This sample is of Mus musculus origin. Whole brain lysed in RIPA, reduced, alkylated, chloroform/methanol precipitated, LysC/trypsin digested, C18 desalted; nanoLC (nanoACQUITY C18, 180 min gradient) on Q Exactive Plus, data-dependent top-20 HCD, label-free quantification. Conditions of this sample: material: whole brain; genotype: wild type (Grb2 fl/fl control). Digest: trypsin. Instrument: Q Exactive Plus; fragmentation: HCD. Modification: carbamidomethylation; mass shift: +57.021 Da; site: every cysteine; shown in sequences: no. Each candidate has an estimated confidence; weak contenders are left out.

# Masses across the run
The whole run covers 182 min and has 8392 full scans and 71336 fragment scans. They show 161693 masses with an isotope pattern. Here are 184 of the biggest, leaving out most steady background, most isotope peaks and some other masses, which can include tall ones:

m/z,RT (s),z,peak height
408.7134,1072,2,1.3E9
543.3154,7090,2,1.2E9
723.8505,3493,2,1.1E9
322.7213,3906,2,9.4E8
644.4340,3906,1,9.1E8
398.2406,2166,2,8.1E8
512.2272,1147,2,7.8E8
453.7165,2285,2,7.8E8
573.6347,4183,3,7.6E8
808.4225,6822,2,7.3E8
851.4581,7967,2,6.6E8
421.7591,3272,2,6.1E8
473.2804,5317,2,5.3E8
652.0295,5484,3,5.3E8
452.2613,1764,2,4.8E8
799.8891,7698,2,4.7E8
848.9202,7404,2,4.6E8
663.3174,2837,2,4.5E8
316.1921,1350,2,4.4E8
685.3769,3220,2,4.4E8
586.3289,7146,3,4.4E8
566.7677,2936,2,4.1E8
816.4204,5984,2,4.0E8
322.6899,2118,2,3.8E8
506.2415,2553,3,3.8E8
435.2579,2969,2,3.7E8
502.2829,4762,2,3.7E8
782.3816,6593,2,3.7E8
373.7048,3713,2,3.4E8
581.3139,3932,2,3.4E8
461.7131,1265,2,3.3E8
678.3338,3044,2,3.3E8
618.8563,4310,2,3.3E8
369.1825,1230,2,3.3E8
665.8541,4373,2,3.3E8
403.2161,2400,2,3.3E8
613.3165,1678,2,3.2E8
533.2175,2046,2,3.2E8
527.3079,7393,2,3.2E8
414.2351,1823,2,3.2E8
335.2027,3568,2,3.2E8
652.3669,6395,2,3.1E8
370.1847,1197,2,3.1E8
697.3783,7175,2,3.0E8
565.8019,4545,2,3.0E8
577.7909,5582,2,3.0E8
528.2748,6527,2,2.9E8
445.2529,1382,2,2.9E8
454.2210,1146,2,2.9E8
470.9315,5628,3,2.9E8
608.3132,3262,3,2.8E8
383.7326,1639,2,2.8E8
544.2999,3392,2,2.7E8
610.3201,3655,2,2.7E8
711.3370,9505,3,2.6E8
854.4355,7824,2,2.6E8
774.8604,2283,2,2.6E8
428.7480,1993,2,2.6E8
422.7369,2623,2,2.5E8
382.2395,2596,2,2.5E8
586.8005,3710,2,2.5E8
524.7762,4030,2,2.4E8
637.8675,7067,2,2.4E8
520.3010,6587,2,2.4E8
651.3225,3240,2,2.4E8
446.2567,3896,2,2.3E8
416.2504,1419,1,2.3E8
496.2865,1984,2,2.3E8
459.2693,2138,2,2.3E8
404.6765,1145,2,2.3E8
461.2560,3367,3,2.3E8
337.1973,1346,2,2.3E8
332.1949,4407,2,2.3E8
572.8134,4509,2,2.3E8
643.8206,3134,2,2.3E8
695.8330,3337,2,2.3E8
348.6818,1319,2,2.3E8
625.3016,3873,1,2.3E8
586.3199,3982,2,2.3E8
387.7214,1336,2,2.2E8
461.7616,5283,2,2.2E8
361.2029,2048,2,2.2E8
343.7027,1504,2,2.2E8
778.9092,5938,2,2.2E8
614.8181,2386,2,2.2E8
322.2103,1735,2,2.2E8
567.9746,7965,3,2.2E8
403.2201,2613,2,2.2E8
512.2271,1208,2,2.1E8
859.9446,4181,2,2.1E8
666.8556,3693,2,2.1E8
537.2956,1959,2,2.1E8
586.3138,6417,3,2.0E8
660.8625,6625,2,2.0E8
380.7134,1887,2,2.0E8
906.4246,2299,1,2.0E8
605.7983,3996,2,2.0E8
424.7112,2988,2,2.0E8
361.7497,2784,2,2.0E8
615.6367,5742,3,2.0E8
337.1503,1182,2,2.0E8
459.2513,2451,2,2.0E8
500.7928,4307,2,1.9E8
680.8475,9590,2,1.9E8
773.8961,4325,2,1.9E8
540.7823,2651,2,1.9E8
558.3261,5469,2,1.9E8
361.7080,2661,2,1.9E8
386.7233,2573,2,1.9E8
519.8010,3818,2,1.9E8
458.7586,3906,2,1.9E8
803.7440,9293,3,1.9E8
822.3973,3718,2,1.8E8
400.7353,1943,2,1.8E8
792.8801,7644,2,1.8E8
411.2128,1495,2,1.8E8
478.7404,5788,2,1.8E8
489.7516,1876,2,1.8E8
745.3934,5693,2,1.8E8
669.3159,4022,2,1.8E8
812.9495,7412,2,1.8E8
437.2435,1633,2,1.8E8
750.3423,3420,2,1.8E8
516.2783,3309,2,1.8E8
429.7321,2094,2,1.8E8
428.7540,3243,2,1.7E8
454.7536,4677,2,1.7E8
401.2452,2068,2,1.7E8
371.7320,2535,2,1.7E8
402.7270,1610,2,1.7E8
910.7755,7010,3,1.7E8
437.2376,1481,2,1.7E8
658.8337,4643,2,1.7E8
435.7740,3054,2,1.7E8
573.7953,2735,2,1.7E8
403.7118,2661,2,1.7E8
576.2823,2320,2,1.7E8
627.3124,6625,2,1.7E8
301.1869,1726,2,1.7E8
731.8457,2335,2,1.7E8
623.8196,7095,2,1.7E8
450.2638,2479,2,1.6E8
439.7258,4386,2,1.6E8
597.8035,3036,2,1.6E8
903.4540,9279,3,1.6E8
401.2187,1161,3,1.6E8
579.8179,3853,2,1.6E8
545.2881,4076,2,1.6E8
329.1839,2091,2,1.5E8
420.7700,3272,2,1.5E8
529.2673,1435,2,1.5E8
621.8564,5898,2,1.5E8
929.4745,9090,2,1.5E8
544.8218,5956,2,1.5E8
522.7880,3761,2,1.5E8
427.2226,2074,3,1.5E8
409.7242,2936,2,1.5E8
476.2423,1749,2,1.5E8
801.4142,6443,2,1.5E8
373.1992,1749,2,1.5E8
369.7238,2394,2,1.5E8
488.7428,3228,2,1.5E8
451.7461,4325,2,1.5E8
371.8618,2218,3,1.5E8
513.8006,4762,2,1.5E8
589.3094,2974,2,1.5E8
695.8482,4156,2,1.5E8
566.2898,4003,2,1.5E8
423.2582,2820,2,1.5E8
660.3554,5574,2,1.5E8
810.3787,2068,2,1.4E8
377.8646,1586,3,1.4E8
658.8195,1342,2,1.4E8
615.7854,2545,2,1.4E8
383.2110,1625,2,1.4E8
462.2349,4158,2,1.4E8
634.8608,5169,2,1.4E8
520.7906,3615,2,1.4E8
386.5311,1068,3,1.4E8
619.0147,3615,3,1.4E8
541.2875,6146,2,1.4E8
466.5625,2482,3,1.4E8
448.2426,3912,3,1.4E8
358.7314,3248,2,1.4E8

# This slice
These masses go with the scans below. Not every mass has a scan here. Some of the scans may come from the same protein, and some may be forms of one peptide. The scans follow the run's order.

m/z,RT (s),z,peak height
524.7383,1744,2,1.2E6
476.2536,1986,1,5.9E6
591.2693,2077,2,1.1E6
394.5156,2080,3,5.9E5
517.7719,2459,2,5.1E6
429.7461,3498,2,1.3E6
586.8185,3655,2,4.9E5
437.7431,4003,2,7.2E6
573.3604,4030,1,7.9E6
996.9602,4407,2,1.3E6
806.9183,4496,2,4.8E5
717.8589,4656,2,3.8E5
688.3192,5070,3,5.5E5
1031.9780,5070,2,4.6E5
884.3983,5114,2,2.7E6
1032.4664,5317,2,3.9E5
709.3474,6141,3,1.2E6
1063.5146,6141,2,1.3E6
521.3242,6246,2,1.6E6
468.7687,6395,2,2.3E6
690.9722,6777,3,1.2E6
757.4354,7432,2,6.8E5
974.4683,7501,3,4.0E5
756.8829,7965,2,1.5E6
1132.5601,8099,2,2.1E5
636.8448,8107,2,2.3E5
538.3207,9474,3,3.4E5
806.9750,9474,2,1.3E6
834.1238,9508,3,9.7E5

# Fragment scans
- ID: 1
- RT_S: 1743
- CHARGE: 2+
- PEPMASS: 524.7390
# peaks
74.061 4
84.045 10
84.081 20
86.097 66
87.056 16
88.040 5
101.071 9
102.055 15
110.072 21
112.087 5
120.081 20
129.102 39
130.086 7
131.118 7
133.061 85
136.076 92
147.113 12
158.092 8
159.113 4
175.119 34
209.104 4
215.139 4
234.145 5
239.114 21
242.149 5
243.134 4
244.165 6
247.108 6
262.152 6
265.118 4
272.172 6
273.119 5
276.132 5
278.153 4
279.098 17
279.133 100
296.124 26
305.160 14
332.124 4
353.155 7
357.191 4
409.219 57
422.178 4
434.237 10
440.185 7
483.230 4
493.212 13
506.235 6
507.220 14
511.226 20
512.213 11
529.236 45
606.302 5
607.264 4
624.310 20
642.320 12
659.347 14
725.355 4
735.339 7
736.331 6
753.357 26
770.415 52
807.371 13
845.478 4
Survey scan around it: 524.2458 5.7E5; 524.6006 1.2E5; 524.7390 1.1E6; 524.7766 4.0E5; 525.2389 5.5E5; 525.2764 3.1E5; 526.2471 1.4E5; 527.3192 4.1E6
Sequence: THNSALEYN
P(correct): 99%
Could also be: none in contention
Protein: Dihydropyrimidinase-related protein 2 (Dpysl2, O08553)
Matched peaks:
133.061,y1
296.124,y2
239.114,b2
353.155,b3
440.185,b4
511.226,b5
624.310,b6
753.357,b7
279.098,y2-NH3
422.178,b4-H2O
493.212,b5-H2O
247.108,b5-H2O(2+)
606.302,b6-H2O
735.339,b7-H2O
736.331,b7-NH3
74.061,a1
483.230,a5
725.355,a7
215.139,internal LE-CO
243.134,internal LE
273.119,internal NSA
84.045,imm. E-H2O
86.097,imm. L/I
87.056,imm. N
102.055,imm. E
110.072,imm. H
136.076,imm. Y

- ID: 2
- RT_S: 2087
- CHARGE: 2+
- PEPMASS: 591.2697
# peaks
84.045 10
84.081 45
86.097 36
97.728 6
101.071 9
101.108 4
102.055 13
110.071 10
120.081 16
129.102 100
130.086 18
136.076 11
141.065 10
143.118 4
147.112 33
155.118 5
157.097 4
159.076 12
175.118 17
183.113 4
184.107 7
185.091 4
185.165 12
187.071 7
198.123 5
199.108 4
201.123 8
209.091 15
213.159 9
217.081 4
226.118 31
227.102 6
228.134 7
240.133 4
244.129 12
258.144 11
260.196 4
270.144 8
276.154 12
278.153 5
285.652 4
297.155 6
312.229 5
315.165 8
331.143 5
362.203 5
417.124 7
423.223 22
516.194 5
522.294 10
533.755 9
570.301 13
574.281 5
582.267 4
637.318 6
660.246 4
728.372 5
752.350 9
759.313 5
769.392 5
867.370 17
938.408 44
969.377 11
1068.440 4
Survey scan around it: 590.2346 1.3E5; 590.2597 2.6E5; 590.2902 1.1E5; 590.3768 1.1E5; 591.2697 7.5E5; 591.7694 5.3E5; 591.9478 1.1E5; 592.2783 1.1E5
Sequence: DKADDDVFEK
P(correct): 99%
Could also be: none in contention
Protein: Eukaryotic translation initiation factor 4 gamma 3 (Eif4g3, Q80XI3)
Matched peaks:
147.112,y1
276.154,y2
423.223,y3
522.294,y4
637.318,y5
752.350,y6
867.370,y7
938.408,y8
533.755,y9(2+)
244.129,b2
315.165,b3
660.246,b6
759.313,b7
129.102,y1-H2O
130.086,y1-NH3
258.144,y2-H2O
226.118,b2-H2O
227.102,b2-NH3
297.155,b3-H2O
582.267,precursor-H2O(2+)
417.124,internal ADDD
84.045,imm. E-H2O
84.081,imm. K-NH3
101.108,imm. K
102.055,imm. E
120.081,imm. F

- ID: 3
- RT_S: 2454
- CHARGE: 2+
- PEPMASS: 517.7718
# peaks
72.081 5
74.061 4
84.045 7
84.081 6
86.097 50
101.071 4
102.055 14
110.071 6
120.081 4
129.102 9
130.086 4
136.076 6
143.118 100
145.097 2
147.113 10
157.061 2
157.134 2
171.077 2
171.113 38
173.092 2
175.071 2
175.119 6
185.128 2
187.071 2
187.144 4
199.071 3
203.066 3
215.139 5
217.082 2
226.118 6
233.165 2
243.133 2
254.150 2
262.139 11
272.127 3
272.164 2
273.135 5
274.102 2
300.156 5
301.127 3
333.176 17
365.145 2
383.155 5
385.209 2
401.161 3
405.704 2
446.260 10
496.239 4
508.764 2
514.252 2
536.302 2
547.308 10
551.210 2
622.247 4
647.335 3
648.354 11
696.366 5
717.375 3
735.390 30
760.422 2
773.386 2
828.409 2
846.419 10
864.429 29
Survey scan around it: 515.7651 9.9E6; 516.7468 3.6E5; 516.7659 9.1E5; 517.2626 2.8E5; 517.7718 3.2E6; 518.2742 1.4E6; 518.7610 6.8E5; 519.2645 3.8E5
Sequence: GLESTTLADK
P(correct): 99%
Could also be: none in contention
Protein: Cysteine and glycine-rich protein 1 (Csrp1, P97315)
Matched peaks:
147.113,y1
262.139,y2
333.176,y3
446.260,y4
547.308,y5
648.354,y6
735.390,y7
864.429,y8
171.113,b2
300.156,b3
129.102,y1-H2O
130.086,y1-NH3
717.375,y7-H2O
846.419,y8-H2O
143.118,a2
508.764,precursor-H2O(2+)
157.134,internal LA-CO
185.128,internal LA
187.071,internal AD
187.144,internal TL-CO
199.071,internal ES-H2O
215.139,internal TL
217.082,internal ES
243.133,internal LE
74.061,imm. T
84.045,imm. E-H2O
84.081,imm. K-NH3
86.097,imm. L/I
102.055,imm. E

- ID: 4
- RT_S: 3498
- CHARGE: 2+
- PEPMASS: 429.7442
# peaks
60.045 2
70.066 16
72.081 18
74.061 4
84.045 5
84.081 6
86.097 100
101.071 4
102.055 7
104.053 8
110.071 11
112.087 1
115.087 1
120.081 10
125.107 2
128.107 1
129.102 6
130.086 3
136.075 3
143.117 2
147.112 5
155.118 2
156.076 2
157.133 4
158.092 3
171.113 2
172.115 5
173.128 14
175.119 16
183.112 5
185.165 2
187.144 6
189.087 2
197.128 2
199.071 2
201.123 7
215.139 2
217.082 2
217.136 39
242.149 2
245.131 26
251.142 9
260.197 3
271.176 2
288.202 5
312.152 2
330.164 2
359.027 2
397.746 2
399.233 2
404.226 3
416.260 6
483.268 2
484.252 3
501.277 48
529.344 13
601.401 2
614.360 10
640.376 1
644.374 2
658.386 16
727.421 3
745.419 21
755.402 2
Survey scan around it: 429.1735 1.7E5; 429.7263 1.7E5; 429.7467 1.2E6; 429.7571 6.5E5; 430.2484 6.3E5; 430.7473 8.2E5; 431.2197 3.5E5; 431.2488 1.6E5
Sequence: MLIPSAAR
P(correct): 85%
Could also be: another sequence or form 15%
Protein: Vesicular glutamate transporter 2 (Slc17a6, Q8BLE7) (or a close relative)
Matched peaks:
175.119,y1
404.226,y4
501.277,y5
251.142,y5(2+)
614.360,y6
245.131,b2
158.092,y1-NH3
483.268,y5-H2O
484.252,y5-NH3
217.136,a2
60.045,imm. S
70.066,imm. P
86.097,imm. L/I
104.053,imm. M
112.087,imm. R-NH3

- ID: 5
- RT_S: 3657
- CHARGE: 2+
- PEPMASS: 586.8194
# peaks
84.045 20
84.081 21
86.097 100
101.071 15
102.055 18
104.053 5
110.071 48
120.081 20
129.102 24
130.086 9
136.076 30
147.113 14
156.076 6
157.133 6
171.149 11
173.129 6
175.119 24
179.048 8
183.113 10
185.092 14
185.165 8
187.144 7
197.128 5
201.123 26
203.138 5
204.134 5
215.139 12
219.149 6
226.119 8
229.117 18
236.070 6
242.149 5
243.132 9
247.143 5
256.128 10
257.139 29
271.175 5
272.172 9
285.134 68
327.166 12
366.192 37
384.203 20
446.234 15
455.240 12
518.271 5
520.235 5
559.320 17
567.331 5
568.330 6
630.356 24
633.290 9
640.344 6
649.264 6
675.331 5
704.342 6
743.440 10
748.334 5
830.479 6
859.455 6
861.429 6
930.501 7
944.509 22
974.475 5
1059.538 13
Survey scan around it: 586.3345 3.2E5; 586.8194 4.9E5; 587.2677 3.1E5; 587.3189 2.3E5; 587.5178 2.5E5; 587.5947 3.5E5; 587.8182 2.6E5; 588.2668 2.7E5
Sequence: LDGGSLAISSPR
P(correct): 99%
Could also be: none in contention
Protein: Contactin-6 (Cntn6, Q9JMB8)
Matched peaks:
175.119,y1
272.172,y2
446.234,y4
559.320,y5
630.356,y6
743.440,y7
830.479,y8
944.509,y10
1059.538,y11
229.117,b2
201.123,a2
86.097,imm. L/I

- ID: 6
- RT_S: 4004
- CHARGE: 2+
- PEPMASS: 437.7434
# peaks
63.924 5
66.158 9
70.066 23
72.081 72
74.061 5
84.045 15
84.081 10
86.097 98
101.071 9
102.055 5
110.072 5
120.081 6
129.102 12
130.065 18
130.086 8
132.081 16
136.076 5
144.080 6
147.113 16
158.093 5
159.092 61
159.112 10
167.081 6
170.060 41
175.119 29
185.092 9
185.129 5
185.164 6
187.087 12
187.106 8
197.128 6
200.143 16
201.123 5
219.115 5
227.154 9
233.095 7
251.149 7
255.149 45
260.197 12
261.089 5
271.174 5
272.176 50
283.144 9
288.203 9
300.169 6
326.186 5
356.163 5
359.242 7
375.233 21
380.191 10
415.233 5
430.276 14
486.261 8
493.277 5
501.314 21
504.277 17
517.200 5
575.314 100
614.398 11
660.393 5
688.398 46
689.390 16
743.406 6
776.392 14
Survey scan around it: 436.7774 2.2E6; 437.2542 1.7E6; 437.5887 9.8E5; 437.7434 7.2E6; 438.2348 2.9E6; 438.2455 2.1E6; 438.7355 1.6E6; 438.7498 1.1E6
Sequence: WLAESIR
P(correct): 99%
Could also be: none in contention
Protein: Thiosulfate sulfurtransferase (Tst, P52196)
Matched peaks:
175.119,y1
288.203,y2
375.233,y3
504.277,y4
575.314,y5
688.398,y6
300.169,b2
158.093,y1-NH3
271.174,y2-NH3
272.176,a2
185.129,internal LA
201.123,internal SI
84.045,imm. E-H2O
86.097,imm. L/I
102.055,imm. E
159.092,imm. W

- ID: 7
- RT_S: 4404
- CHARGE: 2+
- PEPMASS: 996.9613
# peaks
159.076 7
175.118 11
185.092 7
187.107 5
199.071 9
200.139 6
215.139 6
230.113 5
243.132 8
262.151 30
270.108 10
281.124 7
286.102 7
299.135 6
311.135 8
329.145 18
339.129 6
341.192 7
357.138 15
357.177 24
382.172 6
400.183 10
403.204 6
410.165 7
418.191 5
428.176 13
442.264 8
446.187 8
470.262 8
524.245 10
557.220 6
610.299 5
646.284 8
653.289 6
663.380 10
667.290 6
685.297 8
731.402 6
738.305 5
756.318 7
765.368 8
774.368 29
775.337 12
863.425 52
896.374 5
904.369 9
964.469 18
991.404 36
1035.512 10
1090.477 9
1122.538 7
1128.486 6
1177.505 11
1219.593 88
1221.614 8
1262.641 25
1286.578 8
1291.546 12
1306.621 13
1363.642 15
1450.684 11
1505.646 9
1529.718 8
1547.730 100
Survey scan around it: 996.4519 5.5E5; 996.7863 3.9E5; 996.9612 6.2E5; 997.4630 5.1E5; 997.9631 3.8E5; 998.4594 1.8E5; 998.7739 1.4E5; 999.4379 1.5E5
Sequence: ASESAPSGSPSATPLEFDSR
P(correct): 99%
Could also be: none in contention
Protein: a variant or close relative of Eukaryotic translation initiation factor 4 gamma 3 (Eif4g3, Q80XI3)
Matched peaks:
175.118,y1
262.151,y2
524.245,y4
653.289,y5
863.425,y7
964.469,y8
1035.512,y9
1122.538,y10
1219.593,y11
610.299,y11(2+)
1306.621,y12
1363.642,y13
1450.684,y14
1547.730,y15
774.368,y15(2+)
159.076,b2
446.187,b5
1529.718,y15-H2O
765.368,y15-H2O(2+)
270.108,b3-H2O
357.138,b4-H2O
428.176,b5-H2O
756.318,b9-H2O
418.191,a5
185.092,internal PS
215.139,internal LE-CO
243.132,internal LE
329.145,internal PSGS
357.177,internal PSAT

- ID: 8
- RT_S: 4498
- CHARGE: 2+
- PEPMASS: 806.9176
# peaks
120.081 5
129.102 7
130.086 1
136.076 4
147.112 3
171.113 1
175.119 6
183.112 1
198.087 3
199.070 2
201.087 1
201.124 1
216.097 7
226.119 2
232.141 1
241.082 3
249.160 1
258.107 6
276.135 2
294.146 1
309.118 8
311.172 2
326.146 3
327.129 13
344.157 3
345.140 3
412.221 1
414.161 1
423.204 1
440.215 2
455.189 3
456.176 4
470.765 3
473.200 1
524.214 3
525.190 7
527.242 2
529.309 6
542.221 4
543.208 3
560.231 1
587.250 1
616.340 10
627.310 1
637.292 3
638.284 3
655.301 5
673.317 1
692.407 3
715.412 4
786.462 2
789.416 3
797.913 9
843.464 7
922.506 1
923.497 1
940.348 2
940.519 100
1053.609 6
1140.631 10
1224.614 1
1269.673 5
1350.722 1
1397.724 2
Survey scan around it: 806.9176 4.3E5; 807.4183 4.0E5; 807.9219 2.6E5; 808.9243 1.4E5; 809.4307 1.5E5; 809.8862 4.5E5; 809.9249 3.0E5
Sequence: QSQESLPGAVSPLSGR
P(correct): 99%
Could also be: none in contention
Protein: Ankyrin repeat domain 34A (Ankrd34a, B2RW11)
Matched peaks:
175.119,y1
232.141,y2
529.309,y5
616.340,y6
715.412,y7
843.464,y9
940.519,y10
470.765,y10(2+)
1053.609,y11
1140.631,y12
1269.673,y13
1397.724,y14
216.097,b2
344.157,b3
473.200,b4
560.231,b5
673.317,b6
922.506,y10-H2O
923.497,y10-NH3
198.087,b2-H2O
199.070,b2-NH3
326.146,b3-H2O
327.129,b3-NH3
455.189,b4-H2O
456.176,b4-NH3
542.221,b5-H2O
543.208,b5-NH3
655.301,b6-H2O
797.913,precursor-H2O(2+)
171.113,internal AV
183.112,internal SL-H2O
201.124,internal SL
226.119,internal PGA
258.107,internal QE
345.140,internal SQE
412.221,internal PGAVS

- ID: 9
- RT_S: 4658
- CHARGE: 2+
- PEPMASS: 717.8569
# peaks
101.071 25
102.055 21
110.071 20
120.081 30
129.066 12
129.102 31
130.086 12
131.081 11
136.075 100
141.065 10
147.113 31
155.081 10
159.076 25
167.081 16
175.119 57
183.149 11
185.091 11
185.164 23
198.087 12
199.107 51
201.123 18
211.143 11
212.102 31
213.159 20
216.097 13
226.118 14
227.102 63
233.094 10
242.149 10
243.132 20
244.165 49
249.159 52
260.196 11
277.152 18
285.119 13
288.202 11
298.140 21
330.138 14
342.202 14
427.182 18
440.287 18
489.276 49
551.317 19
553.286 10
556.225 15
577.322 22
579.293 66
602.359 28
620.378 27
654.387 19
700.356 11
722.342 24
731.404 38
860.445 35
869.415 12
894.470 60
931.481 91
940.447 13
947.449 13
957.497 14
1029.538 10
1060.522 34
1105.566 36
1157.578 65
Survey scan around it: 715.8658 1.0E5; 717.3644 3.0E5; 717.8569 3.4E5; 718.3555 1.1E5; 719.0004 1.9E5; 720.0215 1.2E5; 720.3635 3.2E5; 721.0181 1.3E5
Sequence: ASGNPNPSYTWLK
P(correct): 99%
Could also be: none in contention
Protein: Contactin-6 (Cntn6, Q9JMB8)
Matched peaks:
147.113,y1
260.196,y2
894.470,y7
1105.566,y9
553.286,y9(2+)
159.076,b2
216.097,b3
330.138,b4
129.102,y1-H2O
130.086,y1-NH3
141.065,b2-H2O
198.087,b3-H2O
131.081,a2
136.075,imm. Y

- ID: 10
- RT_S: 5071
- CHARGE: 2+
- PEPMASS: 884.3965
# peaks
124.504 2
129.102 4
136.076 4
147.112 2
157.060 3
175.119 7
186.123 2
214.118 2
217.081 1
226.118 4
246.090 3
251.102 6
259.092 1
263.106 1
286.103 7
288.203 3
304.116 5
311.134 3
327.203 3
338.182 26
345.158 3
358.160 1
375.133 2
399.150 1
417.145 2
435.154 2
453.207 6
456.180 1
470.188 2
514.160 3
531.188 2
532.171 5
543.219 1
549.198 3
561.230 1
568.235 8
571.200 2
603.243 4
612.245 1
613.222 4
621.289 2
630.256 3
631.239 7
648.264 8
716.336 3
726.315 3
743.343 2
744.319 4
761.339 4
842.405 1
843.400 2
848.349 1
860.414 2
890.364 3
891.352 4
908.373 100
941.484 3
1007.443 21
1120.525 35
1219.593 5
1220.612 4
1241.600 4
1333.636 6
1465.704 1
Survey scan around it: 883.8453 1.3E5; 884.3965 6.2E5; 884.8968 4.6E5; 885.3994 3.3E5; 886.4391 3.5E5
Sequence: SSEMNVLVPQDDDYR
P(correct): 99%
Could also be: none in contention
Protein: Adenylyl cyclase-associated protein 2 (Cap2, Q9CYT6)
Matched peaks:
175.119,y1
338.182,y2
453.207,y3
568.235,y4
908.373,y7
1007.443,y8
1120.525,y9
1219.593,y10
1333.636,y11
304.116,b3
435.154,b4
549.198,b5
648.264,b6
860.414,b8
890.364,y7-H2O
891.352,y7-NH3
157.060,b2-H2O
286.103,b3-H2O
417.145,b4-H2O
531.188,b5-H2O
532.171,b5-NH3
630.256,b6-H2O
631.239,b6-NH3
743.343,b7-H2O
744.319,b7-NH3
842.405,b8-H2O
186.123,internal NV-CO
214.118,internal NV
217.081,internal SE
226.118,internal PQ
246.090,internal MN
327.203,internal NVL
345.158,internal MNV
375.133,internal EMN
571.200,internal PQDDD
136.076,imm. Y

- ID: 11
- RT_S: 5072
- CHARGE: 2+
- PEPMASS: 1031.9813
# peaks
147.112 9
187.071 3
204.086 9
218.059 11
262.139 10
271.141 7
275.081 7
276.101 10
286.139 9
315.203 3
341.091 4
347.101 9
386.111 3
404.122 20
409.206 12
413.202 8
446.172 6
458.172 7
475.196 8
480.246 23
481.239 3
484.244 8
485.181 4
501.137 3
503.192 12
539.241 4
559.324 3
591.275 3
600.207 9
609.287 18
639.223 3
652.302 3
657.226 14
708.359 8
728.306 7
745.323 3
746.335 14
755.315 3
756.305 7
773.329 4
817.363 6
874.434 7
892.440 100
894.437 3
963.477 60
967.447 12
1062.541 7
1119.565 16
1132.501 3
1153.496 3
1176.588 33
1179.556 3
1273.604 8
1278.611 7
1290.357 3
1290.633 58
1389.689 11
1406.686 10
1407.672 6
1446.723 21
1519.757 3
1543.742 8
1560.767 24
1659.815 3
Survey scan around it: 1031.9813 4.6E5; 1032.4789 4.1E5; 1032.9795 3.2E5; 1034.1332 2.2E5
Sequence: GCGEVNGVNGGVAPSVEAFDK
P(correct): 99%
Could also be: none in contention
Protein: Adenylyl cyclase-associated protein 2 (Cap2, Q9CYT6)
Matched peaks:
147.112,y1
262.139,y2
409.206,y3
480.246,y4
609.287,y5
708.359,y6
892.440,y8
963.477,y9
1062.541,y10
1119.565,y11
1176.588,y12
1290.633,y13
1389.689,y14
1446.723,y15
1560.767,y16
1659.815,y17
218.059,b2
275.081,b3
404.122,b4
503.192,b5
773.329,b8
591.275,y5-H2O
874.434,y8-H2O
1273.604,y13-NH3
1543.742,y16-NH3
386.111,b4-H2O
485.181,b5-H2O
600.207,b6-NH3
657.226,b7-NH3
755.315,b8-H2O
756.305,b8-NH3
1153.496,b13-H2O
475.196,a5
745.323,a8
187.071,internal GE
271.141,internal VNG
286.139,internal GEV
347.101,internal CGE
413.202,internal PSVE
446.172,internal CGEV

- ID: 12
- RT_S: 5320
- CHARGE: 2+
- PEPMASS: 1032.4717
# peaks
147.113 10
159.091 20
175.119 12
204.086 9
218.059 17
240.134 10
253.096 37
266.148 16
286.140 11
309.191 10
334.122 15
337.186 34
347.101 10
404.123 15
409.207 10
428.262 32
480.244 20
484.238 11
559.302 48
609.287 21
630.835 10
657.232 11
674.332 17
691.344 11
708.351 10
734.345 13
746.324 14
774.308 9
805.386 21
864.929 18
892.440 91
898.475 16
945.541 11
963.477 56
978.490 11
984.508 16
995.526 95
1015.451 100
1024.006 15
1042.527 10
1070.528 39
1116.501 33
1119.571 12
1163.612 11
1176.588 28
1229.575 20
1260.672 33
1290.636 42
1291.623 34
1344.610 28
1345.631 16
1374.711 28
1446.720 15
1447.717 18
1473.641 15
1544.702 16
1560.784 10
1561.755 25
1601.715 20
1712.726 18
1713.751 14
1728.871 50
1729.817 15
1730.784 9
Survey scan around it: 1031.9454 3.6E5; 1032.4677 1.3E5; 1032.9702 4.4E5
Compared with scan 11, this peptide measures about 0.98 Da heavier. Recurring here: scan 11's y5, y6, y8, y9, y11, y12, y13 and y15. Shifted by that mass: that scan's b8 to 774.308, y16 to 1561.755.
Sequence: GCGEVN(+0.98)GVNGGVAPSVEAFDK
P(correct): 95%
Could also be: none in contention
Protein: Adenylyl cyclase-associated protein 2 (Cap2, Q9CYT6)
Matched peaks:
147.113,y1
409.207,y3
480.244,y4
609.287,y5
708.351,y6
892.440,y8
963.477,y9
1119.571,y11
1176.588,y12
1290.636,y13
1446.720,y15
1561.755,y16
218.059,b2
404.123,b4
774.308,b8
657.232,b7-H2O
286.140,internal GEV
347.101,internal CGE
484.238,internal PSVEA
1447.717,y15 13C

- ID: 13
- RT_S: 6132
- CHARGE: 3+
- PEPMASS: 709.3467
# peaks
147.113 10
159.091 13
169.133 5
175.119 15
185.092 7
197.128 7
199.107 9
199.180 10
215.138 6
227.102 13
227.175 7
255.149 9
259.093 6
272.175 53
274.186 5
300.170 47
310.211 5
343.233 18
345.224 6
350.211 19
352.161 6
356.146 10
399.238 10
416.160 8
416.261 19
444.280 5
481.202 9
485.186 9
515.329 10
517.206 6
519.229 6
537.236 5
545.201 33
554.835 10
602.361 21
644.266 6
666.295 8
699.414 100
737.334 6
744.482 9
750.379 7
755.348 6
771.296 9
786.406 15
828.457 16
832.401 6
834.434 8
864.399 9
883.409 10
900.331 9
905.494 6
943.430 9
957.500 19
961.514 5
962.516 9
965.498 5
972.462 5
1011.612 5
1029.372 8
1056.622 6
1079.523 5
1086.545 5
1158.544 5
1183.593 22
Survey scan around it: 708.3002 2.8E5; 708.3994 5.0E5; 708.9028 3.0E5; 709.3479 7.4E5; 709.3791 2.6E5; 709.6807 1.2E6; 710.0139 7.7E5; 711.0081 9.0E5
Sequence: WIVPGGGM(+15.99)EPEEEPSVAAVR
P(correct): 99%
Could also be: none in contention
Protein: Small ribosomal subunit protein eS10 (Gm49804, A0A3B2W864)
Matched peaks:
175.119,y1
274.186,y2
345.224,y3
416.261,y4
515.329,y5
602.361,y6
699.414,y7
350.211,y7(2+)
828.457,y8
957.500,y9
1086.545,y10
1183.593,y11
864.399,y17(2+)
300.170,b2
399.238,b3
943.430,b9
832.401,y17-CH4SO(2+)
272.175,a2
169.133,internal VP-CO
185.092,internal PS
197.128,internal VP
199.107,internal EP-CO
227.102,internal EP
259.093,internal EE
310.211,internal IVP
356.146,internal EPE
416.160,internal PGGGM(+15.99)
485.186,internal EPEE
545.201,internal PGGGM(+15.99)E
159.091,imm. W

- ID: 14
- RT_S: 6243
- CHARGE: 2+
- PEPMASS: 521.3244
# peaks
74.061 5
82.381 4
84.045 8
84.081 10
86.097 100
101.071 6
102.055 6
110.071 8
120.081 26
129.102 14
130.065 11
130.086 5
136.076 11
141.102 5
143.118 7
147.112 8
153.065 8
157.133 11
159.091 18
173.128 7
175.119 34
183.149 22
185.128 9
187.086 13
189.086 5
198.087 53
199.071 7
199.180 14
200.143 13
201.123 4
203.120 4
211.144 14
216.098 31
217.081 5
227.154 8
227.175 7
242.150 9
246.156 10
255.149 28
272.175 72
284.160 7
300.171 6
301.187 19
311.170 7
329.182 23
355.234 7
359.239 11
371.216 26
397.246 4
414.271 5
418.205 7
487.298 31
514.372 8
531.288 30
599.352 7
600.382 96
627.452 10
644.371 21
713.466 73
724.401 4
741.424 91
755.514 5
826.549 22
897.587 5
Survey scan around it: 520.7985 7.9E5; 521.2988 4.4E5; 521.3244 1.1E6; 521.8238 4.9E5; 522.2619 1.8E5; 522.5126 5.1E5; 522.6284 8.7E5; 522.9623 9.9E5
Sequence: GSALILQLAR
P(correct): 99%
Could also be: none in contention
Protein: Kinesin-associated protein 3 (Kifap3, P70188)
Matched peaks:
175.119,y1
246.156,y2
359.239,y3
487.298,y4
600.382,y5
713.466,y6
826.549,y7
897.587,y8
216.098,b3
329.182,b4
198.087,b3-H2O
311.170,b4-H2O
301.187,a4
157.133,internal AL-CO
185.128,internal AL
199.180,internal LI-CO
227.175,internal LI
242.150,internal LQ
355.234,internal ILQ
84.045,imm. Q-NH3
86.097,imm. L/I
101.071,imm. Q
Probable second peptide in the scan: WIPLINER/2 at m/z 520.80, with b2 300.171, y3 418.205, y4 531.288, y5 644.371, y6 741.424

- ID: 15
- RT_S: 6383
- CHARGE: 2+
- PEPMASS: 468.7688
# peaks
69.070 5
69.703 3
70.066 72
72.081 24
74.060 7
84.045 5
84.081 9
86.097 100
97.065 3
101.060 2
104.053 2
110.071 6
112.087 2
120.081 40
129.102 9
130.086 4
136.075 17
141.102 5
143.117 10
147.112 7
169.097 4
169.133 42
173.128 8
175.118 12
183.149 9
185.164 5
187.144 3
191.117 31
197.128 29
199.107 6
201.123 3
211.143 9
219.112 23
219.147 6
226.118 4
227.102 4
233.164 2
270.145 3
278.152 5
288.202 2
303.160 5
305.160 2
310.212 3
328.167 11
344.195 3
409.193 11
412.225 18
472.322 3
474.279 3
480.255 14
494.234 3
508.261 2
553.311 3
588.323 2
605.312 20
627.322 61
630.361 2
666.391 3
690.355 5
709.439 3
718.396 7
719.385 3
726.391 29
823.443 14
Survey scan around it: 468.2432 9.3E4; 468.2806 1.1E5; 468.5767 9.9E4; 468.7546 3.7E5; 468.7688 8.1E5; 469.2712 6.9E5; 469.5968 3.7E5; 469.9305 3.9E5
Sequence: IPVFSAFR
P(correct): 99%
Could also be: none in contention
Protein: Endonuclease domain-containing 1 protein (Endod1, Q8C522)
Matched peaks:
175.118,y1
480.255,y4
627.322,y5
726.391,y6
823.443,y7
412.225,y7(2+)
211.143,b2
310.212,b3
305.160,y2-NH3
183.149,a2
169.133,internal PV-CO
191.117,internal AF-CO
197.128,internal PV
219.112,internal AF
344.195,internal PVF
70.066,imm. P
72.081,imm. V
86.097,imm. L/I
112.087,imm. R-NH3
120.081,imm. F

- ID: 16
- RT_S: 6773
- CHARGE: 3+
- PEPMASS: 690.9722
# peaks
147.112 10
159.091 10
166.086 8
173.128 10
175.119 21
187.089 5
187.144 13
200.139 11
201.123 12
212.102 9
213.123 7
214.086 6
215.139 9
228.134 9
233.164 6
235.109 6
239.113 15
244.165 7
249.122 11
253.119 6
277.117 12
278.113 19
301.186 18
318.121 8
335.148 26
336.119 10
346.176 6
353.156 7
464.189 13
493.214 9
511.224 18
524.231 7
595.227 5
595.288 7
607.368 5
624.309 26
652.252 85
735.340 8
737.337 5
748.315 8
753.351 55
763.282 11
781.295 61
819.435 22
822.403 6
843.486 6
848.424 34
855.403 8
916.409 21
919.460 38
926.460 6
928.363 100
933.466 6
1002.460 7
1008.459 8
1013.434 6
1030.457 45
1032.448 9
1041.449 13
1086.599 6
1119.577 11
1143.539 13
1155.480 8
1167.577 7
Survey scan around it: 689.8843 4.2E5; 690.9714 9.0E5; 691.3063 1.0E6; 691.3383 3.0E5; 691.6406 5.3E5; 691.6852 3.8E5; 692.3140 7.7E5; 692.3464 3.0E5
Relative to scan 1, this peptide measures about 1022.43 Da heavier. Shared peaks include scan 1's b2, b3, b5, b6 and b7. Shifted by that mass: scan 1's y1 to 1155.480 (y9 here).
Sequence: THNSALEYNIFEGMECR
P(correct): 99%
Could also be: none in contention
Protein: Dihydropyrimidinase-related protein 2 (Dpysl2, O08553)
Matched peaks:
175.119,y1
335.148,y2
464.189,y3
595.227,y4
652.252,y5
781.295,y6
928.363,y7
1041.449,y8
1155.480,y9
239.113,b2
353.156,b3
511.224,b5
624.309,b6
753.351,b7
916.409,b8
1030.457,b9
1143.539,b10
318.121,y2-NH3
763.282,y6-H2O
493.214,b5-H2O
735.340,b7-H2O
1013.434,b9-NH3
1002.460,a9
200.139,internal NI-CO
228.134,internal NI
249.122,internal FE-CO
277.117,internal FE
278.113,internal YN

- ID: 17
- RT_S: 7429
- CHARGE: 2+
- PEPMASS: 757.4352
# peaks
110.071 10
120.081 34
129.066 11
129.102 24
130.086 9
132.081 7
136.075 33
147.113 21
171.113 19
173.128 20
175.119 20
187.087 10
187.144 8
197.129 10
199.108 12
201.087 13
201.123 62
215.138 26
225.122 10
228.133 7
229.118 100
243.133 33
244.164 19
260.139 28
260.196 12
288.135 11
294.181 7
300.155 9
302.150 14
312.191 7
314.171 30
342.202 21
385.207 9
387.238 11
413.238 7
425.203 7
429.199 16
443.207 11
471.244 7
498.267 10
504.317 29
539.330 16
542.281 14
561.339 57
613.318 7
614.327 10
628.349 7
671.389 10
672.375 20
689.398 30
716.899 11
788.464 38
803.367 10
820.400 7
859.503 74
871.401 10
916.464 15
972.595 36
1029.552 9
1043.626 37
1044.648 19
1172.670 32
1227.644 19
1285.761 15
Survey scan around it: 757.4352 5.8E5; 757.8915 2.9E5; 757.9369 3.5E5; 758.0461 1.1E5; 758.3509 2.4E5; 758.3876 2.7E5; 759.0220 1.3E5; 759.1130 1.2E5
Sequence: VEIEAIAVQGPFIK
P(correct): 99%
Could also be: none in contention
Protein: 2-iminobutanoate/2-iminopropanoate deaminase (Rida, P52760)
Matched peaks:
147.113,y1
260.196,y2
504.317,y4
561.339,y5
689.398,y6
788.464,y7
859.503,y8
972.595,y9
1043.626,y10
1172.670,y11
1285.761,y12
229.118,b2
342.202,b3
471.244,b4
542.281,b5
129.102,y1-H2O
130.086,y1-NH3
672.375,y6-NH3
201.123,a2
171.113,internal AV
201.087,internal EA
215.138,internal EI-CO
225.122,internal EI-H2O
228.133,internal VQ
243.133,internal EI
302.150,internal GPF
314.171,internal IEA
385.207,internal EAIA
120.081,imm. F

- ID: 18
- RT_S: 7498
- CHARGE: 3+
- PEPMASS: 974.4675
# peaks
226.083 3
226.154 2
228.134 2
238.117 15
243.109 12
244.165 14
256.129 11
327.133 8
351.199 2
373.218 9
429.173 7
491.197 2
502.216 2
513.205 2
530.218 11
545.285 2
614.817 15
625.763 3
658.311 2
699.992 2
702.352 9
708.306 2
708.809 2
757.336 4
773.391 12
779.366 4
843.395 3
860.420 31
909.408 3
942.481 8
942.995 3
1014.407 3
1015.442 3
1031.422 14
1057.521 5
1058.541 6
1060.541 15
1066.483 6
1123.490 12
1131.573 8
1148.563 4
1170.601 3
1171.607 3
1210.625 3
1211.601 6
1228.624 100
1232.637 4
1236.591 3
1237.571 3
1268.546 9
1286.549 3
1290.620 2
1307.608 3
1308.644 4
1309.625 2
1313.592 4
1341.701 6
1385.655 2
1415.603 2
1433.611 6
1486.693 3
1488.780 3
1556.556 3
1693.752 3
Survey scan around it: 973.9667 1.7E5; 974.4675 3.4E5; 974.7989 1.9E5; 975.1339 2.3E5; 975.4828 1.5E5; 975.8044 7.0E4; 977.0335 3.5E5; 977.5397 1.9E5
Sequence: NQGETPTSDTPGTFFLPASLSANNTPTR
P(correct): 99%
Could also be: none in contention
Protein: Cell division cycle protein 23 homolog (Cdc23, Q8BGZ4)
Matched peaks:
373.218,y3
702.352,y6
773.391,y7
860.420,y8
1060.541,y10
1131.573,y11
1228.624,y12
614.817,y12(2+)
1341.701,y13
1488.780,y14
243.109,b2
429.173,b4
530.218,b5
1031.422,b10
1286.549,b13
1433.611,b14
1693.752,b16
843.395,y8-NH3
1210.625,y12-H2O
1211.601,y12-NH3
226.083,b2-NH3
1014.407,b10-NH3
1268.546,b13-H2O
1415.603,b14-H2O
238.117,internal TPG-H2O
256.129,internal TPG
502.216,internal PTSDT

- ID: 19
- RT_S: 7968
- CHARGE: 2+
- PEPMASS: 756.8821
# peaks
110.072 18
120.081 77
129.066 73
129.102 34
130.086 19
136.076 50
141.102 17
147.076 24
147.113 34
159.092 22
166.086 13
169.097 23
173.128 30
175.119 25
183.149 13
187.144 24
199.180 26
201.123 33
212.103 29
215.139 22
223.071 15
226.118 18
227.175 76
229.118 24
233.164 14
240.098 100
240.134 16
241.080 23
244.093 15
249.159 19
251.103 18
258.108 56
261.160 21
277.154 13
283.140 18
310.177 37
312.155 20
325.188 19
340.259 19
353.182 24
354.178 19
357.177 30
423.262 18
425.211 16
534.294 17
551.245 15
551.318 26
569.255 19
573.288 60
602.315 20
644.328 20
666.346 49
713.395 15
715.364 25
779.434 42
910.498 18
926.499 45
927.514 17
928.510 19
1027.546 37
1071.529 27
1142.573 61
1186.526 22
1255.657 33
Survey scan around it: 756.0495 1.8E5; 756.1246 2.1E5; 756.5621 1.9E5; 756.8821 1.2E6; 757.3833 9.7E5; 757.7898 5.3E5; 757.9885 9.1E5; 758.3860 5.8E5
Sequence: EQLDTFIDQLYK
P(correct): 99%
Could also be: none in contention
Protein: Protein-lysine N-trimethyltransferase SMYD5 (Smyd5, Q3TYX3)
Matched peaks:
147.113,y1
310.177,y2
423.262,y3
551.318,y4
666.346,y5
779.434,y6
926.499,y7
1027.546,y8
1142.573,y9
1255.657,y10
258.108,b2
129.102,y1-H2O
130.086,y1-NH3
534.294,y4-NH3
240.098,b2-H2O
241.080,b2-NH3
353.182,b3-H2O
569.255,b5-H2O
201.123,internal LD-CO
229.118,internal LD
233.164,internal FI-CO
244.093,internal DQ
249.159,internal LY-CO
261.160,internal FI
277.154,internal LY
357.177,internal QLD
120.081,imm. F
136.076,imm. Y

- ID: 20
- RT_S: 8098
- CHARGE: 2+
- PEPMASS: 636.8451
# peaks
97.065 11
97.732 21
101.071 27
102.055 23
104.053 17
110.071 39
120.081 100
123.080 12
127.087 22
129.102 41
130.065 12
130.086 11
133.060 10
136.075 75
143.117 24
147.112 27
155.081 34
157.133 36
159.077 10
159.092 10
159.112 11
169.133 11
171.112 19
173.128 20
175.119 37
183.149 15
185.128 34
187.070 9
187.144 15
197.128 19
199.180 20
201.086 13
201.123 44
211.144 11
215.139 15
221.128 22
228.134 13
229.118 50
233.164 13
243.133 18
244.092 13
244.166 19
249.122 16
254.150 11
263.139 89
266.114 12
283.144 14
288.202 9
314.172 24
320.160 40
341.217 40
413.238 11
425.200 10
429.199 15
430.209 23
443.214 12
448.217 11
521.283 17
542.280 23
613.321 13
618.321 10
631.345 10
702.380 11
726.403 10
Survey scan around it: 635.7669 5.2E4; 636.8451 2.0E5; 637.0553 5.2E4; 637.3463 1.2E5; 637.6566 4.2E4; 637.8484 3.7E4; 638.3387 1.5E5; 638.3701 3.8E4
Against scan 17, this peptide measures about 241.18 Da lighter. The peaks in common include that scan's b2 and b5. Shifted by that mass: that scan's y4 to 263.139 (y2 here), y5 to 320.160 (y3 here), y6 to 448.217 (y4 here), y8 to 618.321 (y6 here).
Sequence: VEIEAIAVQGPF
P(correct): 99%
Could also be: none in contention
Protein: 2-iminobutanoate/2-iminopropanoate deaminase (Rida, P52760)
Matched peaks:
263.139,y2
320.160,y3
448.217,y4
618.321,y6
229.118,b2
542.280,b5
726.403,b7
430.209,y4-H2O
201.123,a2
314.172,internal IEA
443.214,internal EIEA
101.071,imm. Q
102.055,imm. E
120.081,imm. F

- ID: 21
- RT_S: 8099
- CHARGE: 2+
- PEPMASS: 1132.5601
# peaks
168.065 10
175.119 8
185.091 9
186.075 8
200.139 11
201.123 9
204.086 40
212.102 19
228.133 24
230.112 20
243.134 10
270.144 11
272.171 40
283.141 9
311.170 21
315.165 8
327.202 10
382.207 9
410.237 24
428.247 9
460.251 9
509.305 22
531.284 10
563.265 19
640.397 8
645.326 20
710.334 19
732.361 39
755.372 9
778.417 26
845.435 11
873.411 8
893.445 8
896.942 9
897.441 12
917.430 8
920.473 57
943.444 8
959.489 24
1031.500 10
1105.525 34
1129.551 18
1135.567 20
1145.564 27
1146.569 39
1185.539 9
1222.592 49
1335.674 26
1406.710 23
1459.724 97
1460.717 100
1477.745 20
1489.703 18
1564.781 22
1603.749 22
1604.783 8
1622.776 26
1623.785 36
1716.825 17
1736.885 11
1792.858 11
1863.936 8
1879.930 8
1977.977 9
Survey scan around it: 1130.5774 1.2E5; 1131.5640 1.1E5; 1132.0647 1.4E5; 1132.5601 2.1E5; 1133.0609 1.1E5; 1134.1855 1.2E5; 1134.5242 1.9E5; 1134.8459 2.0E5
Sequence: SSLPSPMSAALSSQPLFTAEDK
P(correct): 99%
Could also be: none in contention
Protein: Eukaryotic translation initiation factor 4 gamma 3 (Eif4g3, Q80XI3)
Matched peaks:
563.265,y5
710.334,y6
920.473,y8
1135.567,y10
1222.592,y11
1335.674,y12
1406.710,y13
1477.745,y14
1564.781,y15
1792.858,y17
896.942,y17(2+)
1129.551,b12
1031.500,y9-NH3
1460.717,y14-NH3
270.144,b3-H2O
212.102,internal SAA-H2O
230.112,internal SAA
897.441,y17(2+) 13C

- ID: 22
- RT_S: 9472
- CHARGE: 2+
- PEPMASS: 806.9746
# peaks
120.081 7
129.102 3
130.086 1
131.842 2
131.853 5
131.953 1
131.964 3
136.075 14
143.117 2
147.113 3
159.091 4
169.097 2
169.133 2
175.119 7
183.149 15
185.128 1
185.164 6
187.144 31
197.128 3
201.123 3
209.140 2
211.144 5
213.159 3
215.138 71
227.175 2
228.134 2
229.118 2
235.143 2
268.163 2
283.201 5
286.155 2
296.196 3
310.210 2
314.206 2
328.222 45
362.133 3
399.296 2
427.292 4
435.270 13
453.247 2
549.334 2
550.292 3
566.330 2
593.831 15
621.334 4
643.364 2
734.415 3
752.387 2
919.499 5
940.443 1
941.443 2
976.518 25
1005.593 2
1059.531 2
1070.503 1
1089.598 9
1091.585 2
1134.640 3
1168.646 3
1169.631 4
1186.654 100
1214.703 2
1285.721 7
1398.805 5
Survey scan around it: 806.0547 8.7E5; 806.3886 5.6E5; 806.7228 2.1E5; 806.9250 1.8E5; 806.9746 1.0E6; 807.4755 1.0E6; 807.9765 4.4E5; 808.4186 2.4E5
Sequence: TIIVPIGGQIADFLR
P(correct): 99%
Could also be: none in contention
Protein: Vesicular glutamate transporter 2 (Slc17a6, Q8BLE7) (or a close relative)
Matched peaks:
175.119,y1
435.270,y3
550.292,y4
621.334,y5
734.415,y6
919.499,y8
976.518,y9
1089.598,y10
1186.654,y11
593.831,y11(2+)
1285.721,y12
643.364,y12(2+)
1398.805,y13
215.138,b2
328.222,b3
427.292,b4
1168.646,y11-H2O
1169.631,y11-NH3
197.128,b2-H2O
310.210,b3-H2O
187.144,a2
399.296,a4
183.149,internal PI-CO
185.128,internal IA
185.164,internal IV-CO
211.144,internal PI
213.159,internal IV
227.175,internal II
228.134,internal IGG
268.163,internal PIG
453.247,internal PIGGQ
566.330,internal PIGGQI
120.081,imm. F

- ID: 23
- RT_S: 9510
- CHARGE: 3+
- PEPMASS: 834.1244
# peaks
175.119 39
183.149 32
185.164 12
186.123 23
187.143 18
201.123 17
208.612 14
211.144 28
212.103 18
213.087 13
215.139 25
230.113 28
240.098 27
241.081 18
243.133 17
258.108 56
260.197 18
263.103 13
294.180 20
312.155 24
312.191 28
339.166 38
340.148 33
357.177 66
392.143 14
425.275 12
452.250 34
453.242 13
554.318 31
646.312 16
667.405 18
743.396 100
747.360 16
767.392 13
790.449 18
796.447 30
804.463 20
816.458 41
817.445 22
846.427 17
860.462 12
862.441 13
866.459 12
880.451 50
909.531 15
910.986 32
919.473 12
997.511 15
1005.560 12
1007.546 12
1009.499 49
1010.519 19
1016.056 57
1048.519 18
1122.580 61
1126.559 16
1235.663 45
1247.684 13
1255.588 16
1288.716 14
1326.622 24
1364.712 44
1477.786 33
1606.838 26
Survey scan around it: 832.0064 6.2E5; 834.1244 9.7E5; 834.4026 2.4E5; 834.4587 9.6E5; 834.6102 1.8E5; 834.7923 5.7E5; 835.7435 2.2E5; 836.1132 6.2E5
Sequence: QEVLPLTLELEILEHPQEELK
P(correct): 99%
Could also be: none in contention
Protein: Eukaryotic translation initiation factor 4 gamma 3 (Eif4g3, Q80XI3)
Matched peaks:
260.197,y2
743.396,y6
880.451,y7
1009.499,y8
1122.580,y9
1235.663,y10
1364.712,y11
1477.786,y12
1606.838,y13
860.462,y14(2+)
910.986,y15(2+)
1016.056,y17(2+)
258.108,b2
357.177,b3
862.441,y7-H2O
1007.546,y17-NH3(2+)
240.098,b2-H2O
241.081,b2-NH3
339.166,b3-H2O
340.148,b3-NH3
452.250,b4-H2O
1005.560,b9-H2O
1247.684,b11-H2O
230.113,a2
183.149,internal LP-CO
187.143,internal LT-CO
211.144,internal LP
215.139,internal LT
243.133,internal LE
294.180,internal PLT-H2O
312.191,internal PLT
425.275,internal LPLT
554.318,internal PLTLE
667.405,internal PLTLEL

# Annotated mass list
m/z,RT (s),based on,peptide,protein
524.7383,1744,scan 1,THNSALEYN,Dpysl2
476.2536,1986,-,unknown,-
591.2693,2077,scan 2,DKADDDVFEK,Eif4g3
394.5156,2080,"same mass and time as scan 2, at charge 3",DKADDDVFEK,Eif4g3
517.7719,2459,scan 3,GLESTTLADK,Csrp1
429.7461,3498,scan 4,MLIPSAAR,Slc17a6 (or a close relative)
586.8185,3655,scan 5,LDGGSLAISSPR,Cntn6
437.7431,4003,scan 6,WLAESIR,Tst
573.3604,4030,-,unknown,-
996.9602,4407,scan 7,ASESAPSGSPSATPLEFDSR,a variant or close relative of Eif4g3
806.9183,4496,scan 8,QSQESLPGAVSPLSGR,Ankrd34a
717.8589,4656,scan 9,ASGNPNPSYTWLK,Cntn6
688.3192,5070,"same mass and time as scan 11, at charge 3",GCGEVNGVNGGVAPSVEAFDK,Cap2
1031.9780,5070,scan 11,GCGEVNGVNGGVAPSVEAFDK,Cap2
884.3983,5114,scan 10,SSEMNVLVPQDDDYR,Cap2
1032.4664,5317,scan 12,GCGEVN(+0.98)GVNGGVAPSVEAFDK,Cap2
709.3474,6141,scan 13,WIVPGGGM(+15.99)EPEEEPSVAAVR,Small ribosomal subunit protein eS10 (A0A3B2W864)
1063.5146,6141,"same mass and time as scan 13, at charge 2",WIVPGGGM(+15.99)EPEEEPSVAAVR,Small ribosomal subunit protein eS10 (A0A3B2W864)
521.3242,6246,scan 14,GSALILQLAR,Kifap3
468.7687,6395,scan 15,IPVFSAFR,Endod1
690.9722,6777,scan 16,THNSALEYNIFEGMECR,Dpysl2
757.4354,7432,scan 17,VEIEAIAVQGPFIK,Rida
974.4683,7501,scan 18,NQGETPTSDTPGTFFLPASLSANNTPTR,Cdc23
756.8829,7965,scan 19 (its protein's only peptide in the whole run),EQLDTFIDQLYK,Smyd5 (rests on one peptide)
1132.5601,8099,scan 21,SSLPSPMSAALSSQPLFTAEDK,Eif4g3
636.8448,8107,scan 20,VEIEAIAVQGPF,Rida
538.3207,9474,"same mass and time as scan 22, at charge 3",TIIVPIGGQIADFLR,Slc17a6 (or a close relative)
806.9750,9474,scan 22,TIIVPIGGQIADFLR,Slc17a6 (or a close relative)
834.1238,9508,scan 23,QEVLPLTLELEILEHPQEELK,Eif4g3

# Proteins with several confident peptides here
- Scans 1 and 16: 2 peptides of Dihydropyrimidinase-related protein 2 (Dpysl2, O08553). These scans cover residues 424-440 of its 572 residues.
- Scans 2, 7, 21 and 23: 4 peptides of Eukaryotic translation initiation factor 4 gamma 3 (Eif4g3, Q80XI3) or of its close relatives.
- Scans 4 and 22: 2 peptides of Vesicular glutamate transporter 2 (Slc17a6, Q8BLE7). These scans cover residues 167-174 and 360-374 of its 582 residues. Each could also come from a close relative.
- Scans 5 and 9: 2 peptides of Contactin-6 (Cntn6, Q9JMB8). These scans cover residues 79-90 and 341-353 of its 1028 residues.
- Scans 10, 11 and 12: 2 peptides of Adenylyl cyclase-associated protein 2 (Cap2, Q9CYT6). These scans cover residues 31-51 and 436-450 of its 476 residues.
- Scans 17 and 20: 2 peptides of 2-iminobutanoate/2-iminopropanoate deaminase (Rida, P52760). These scans cover residues 121-134 of its 135 residues.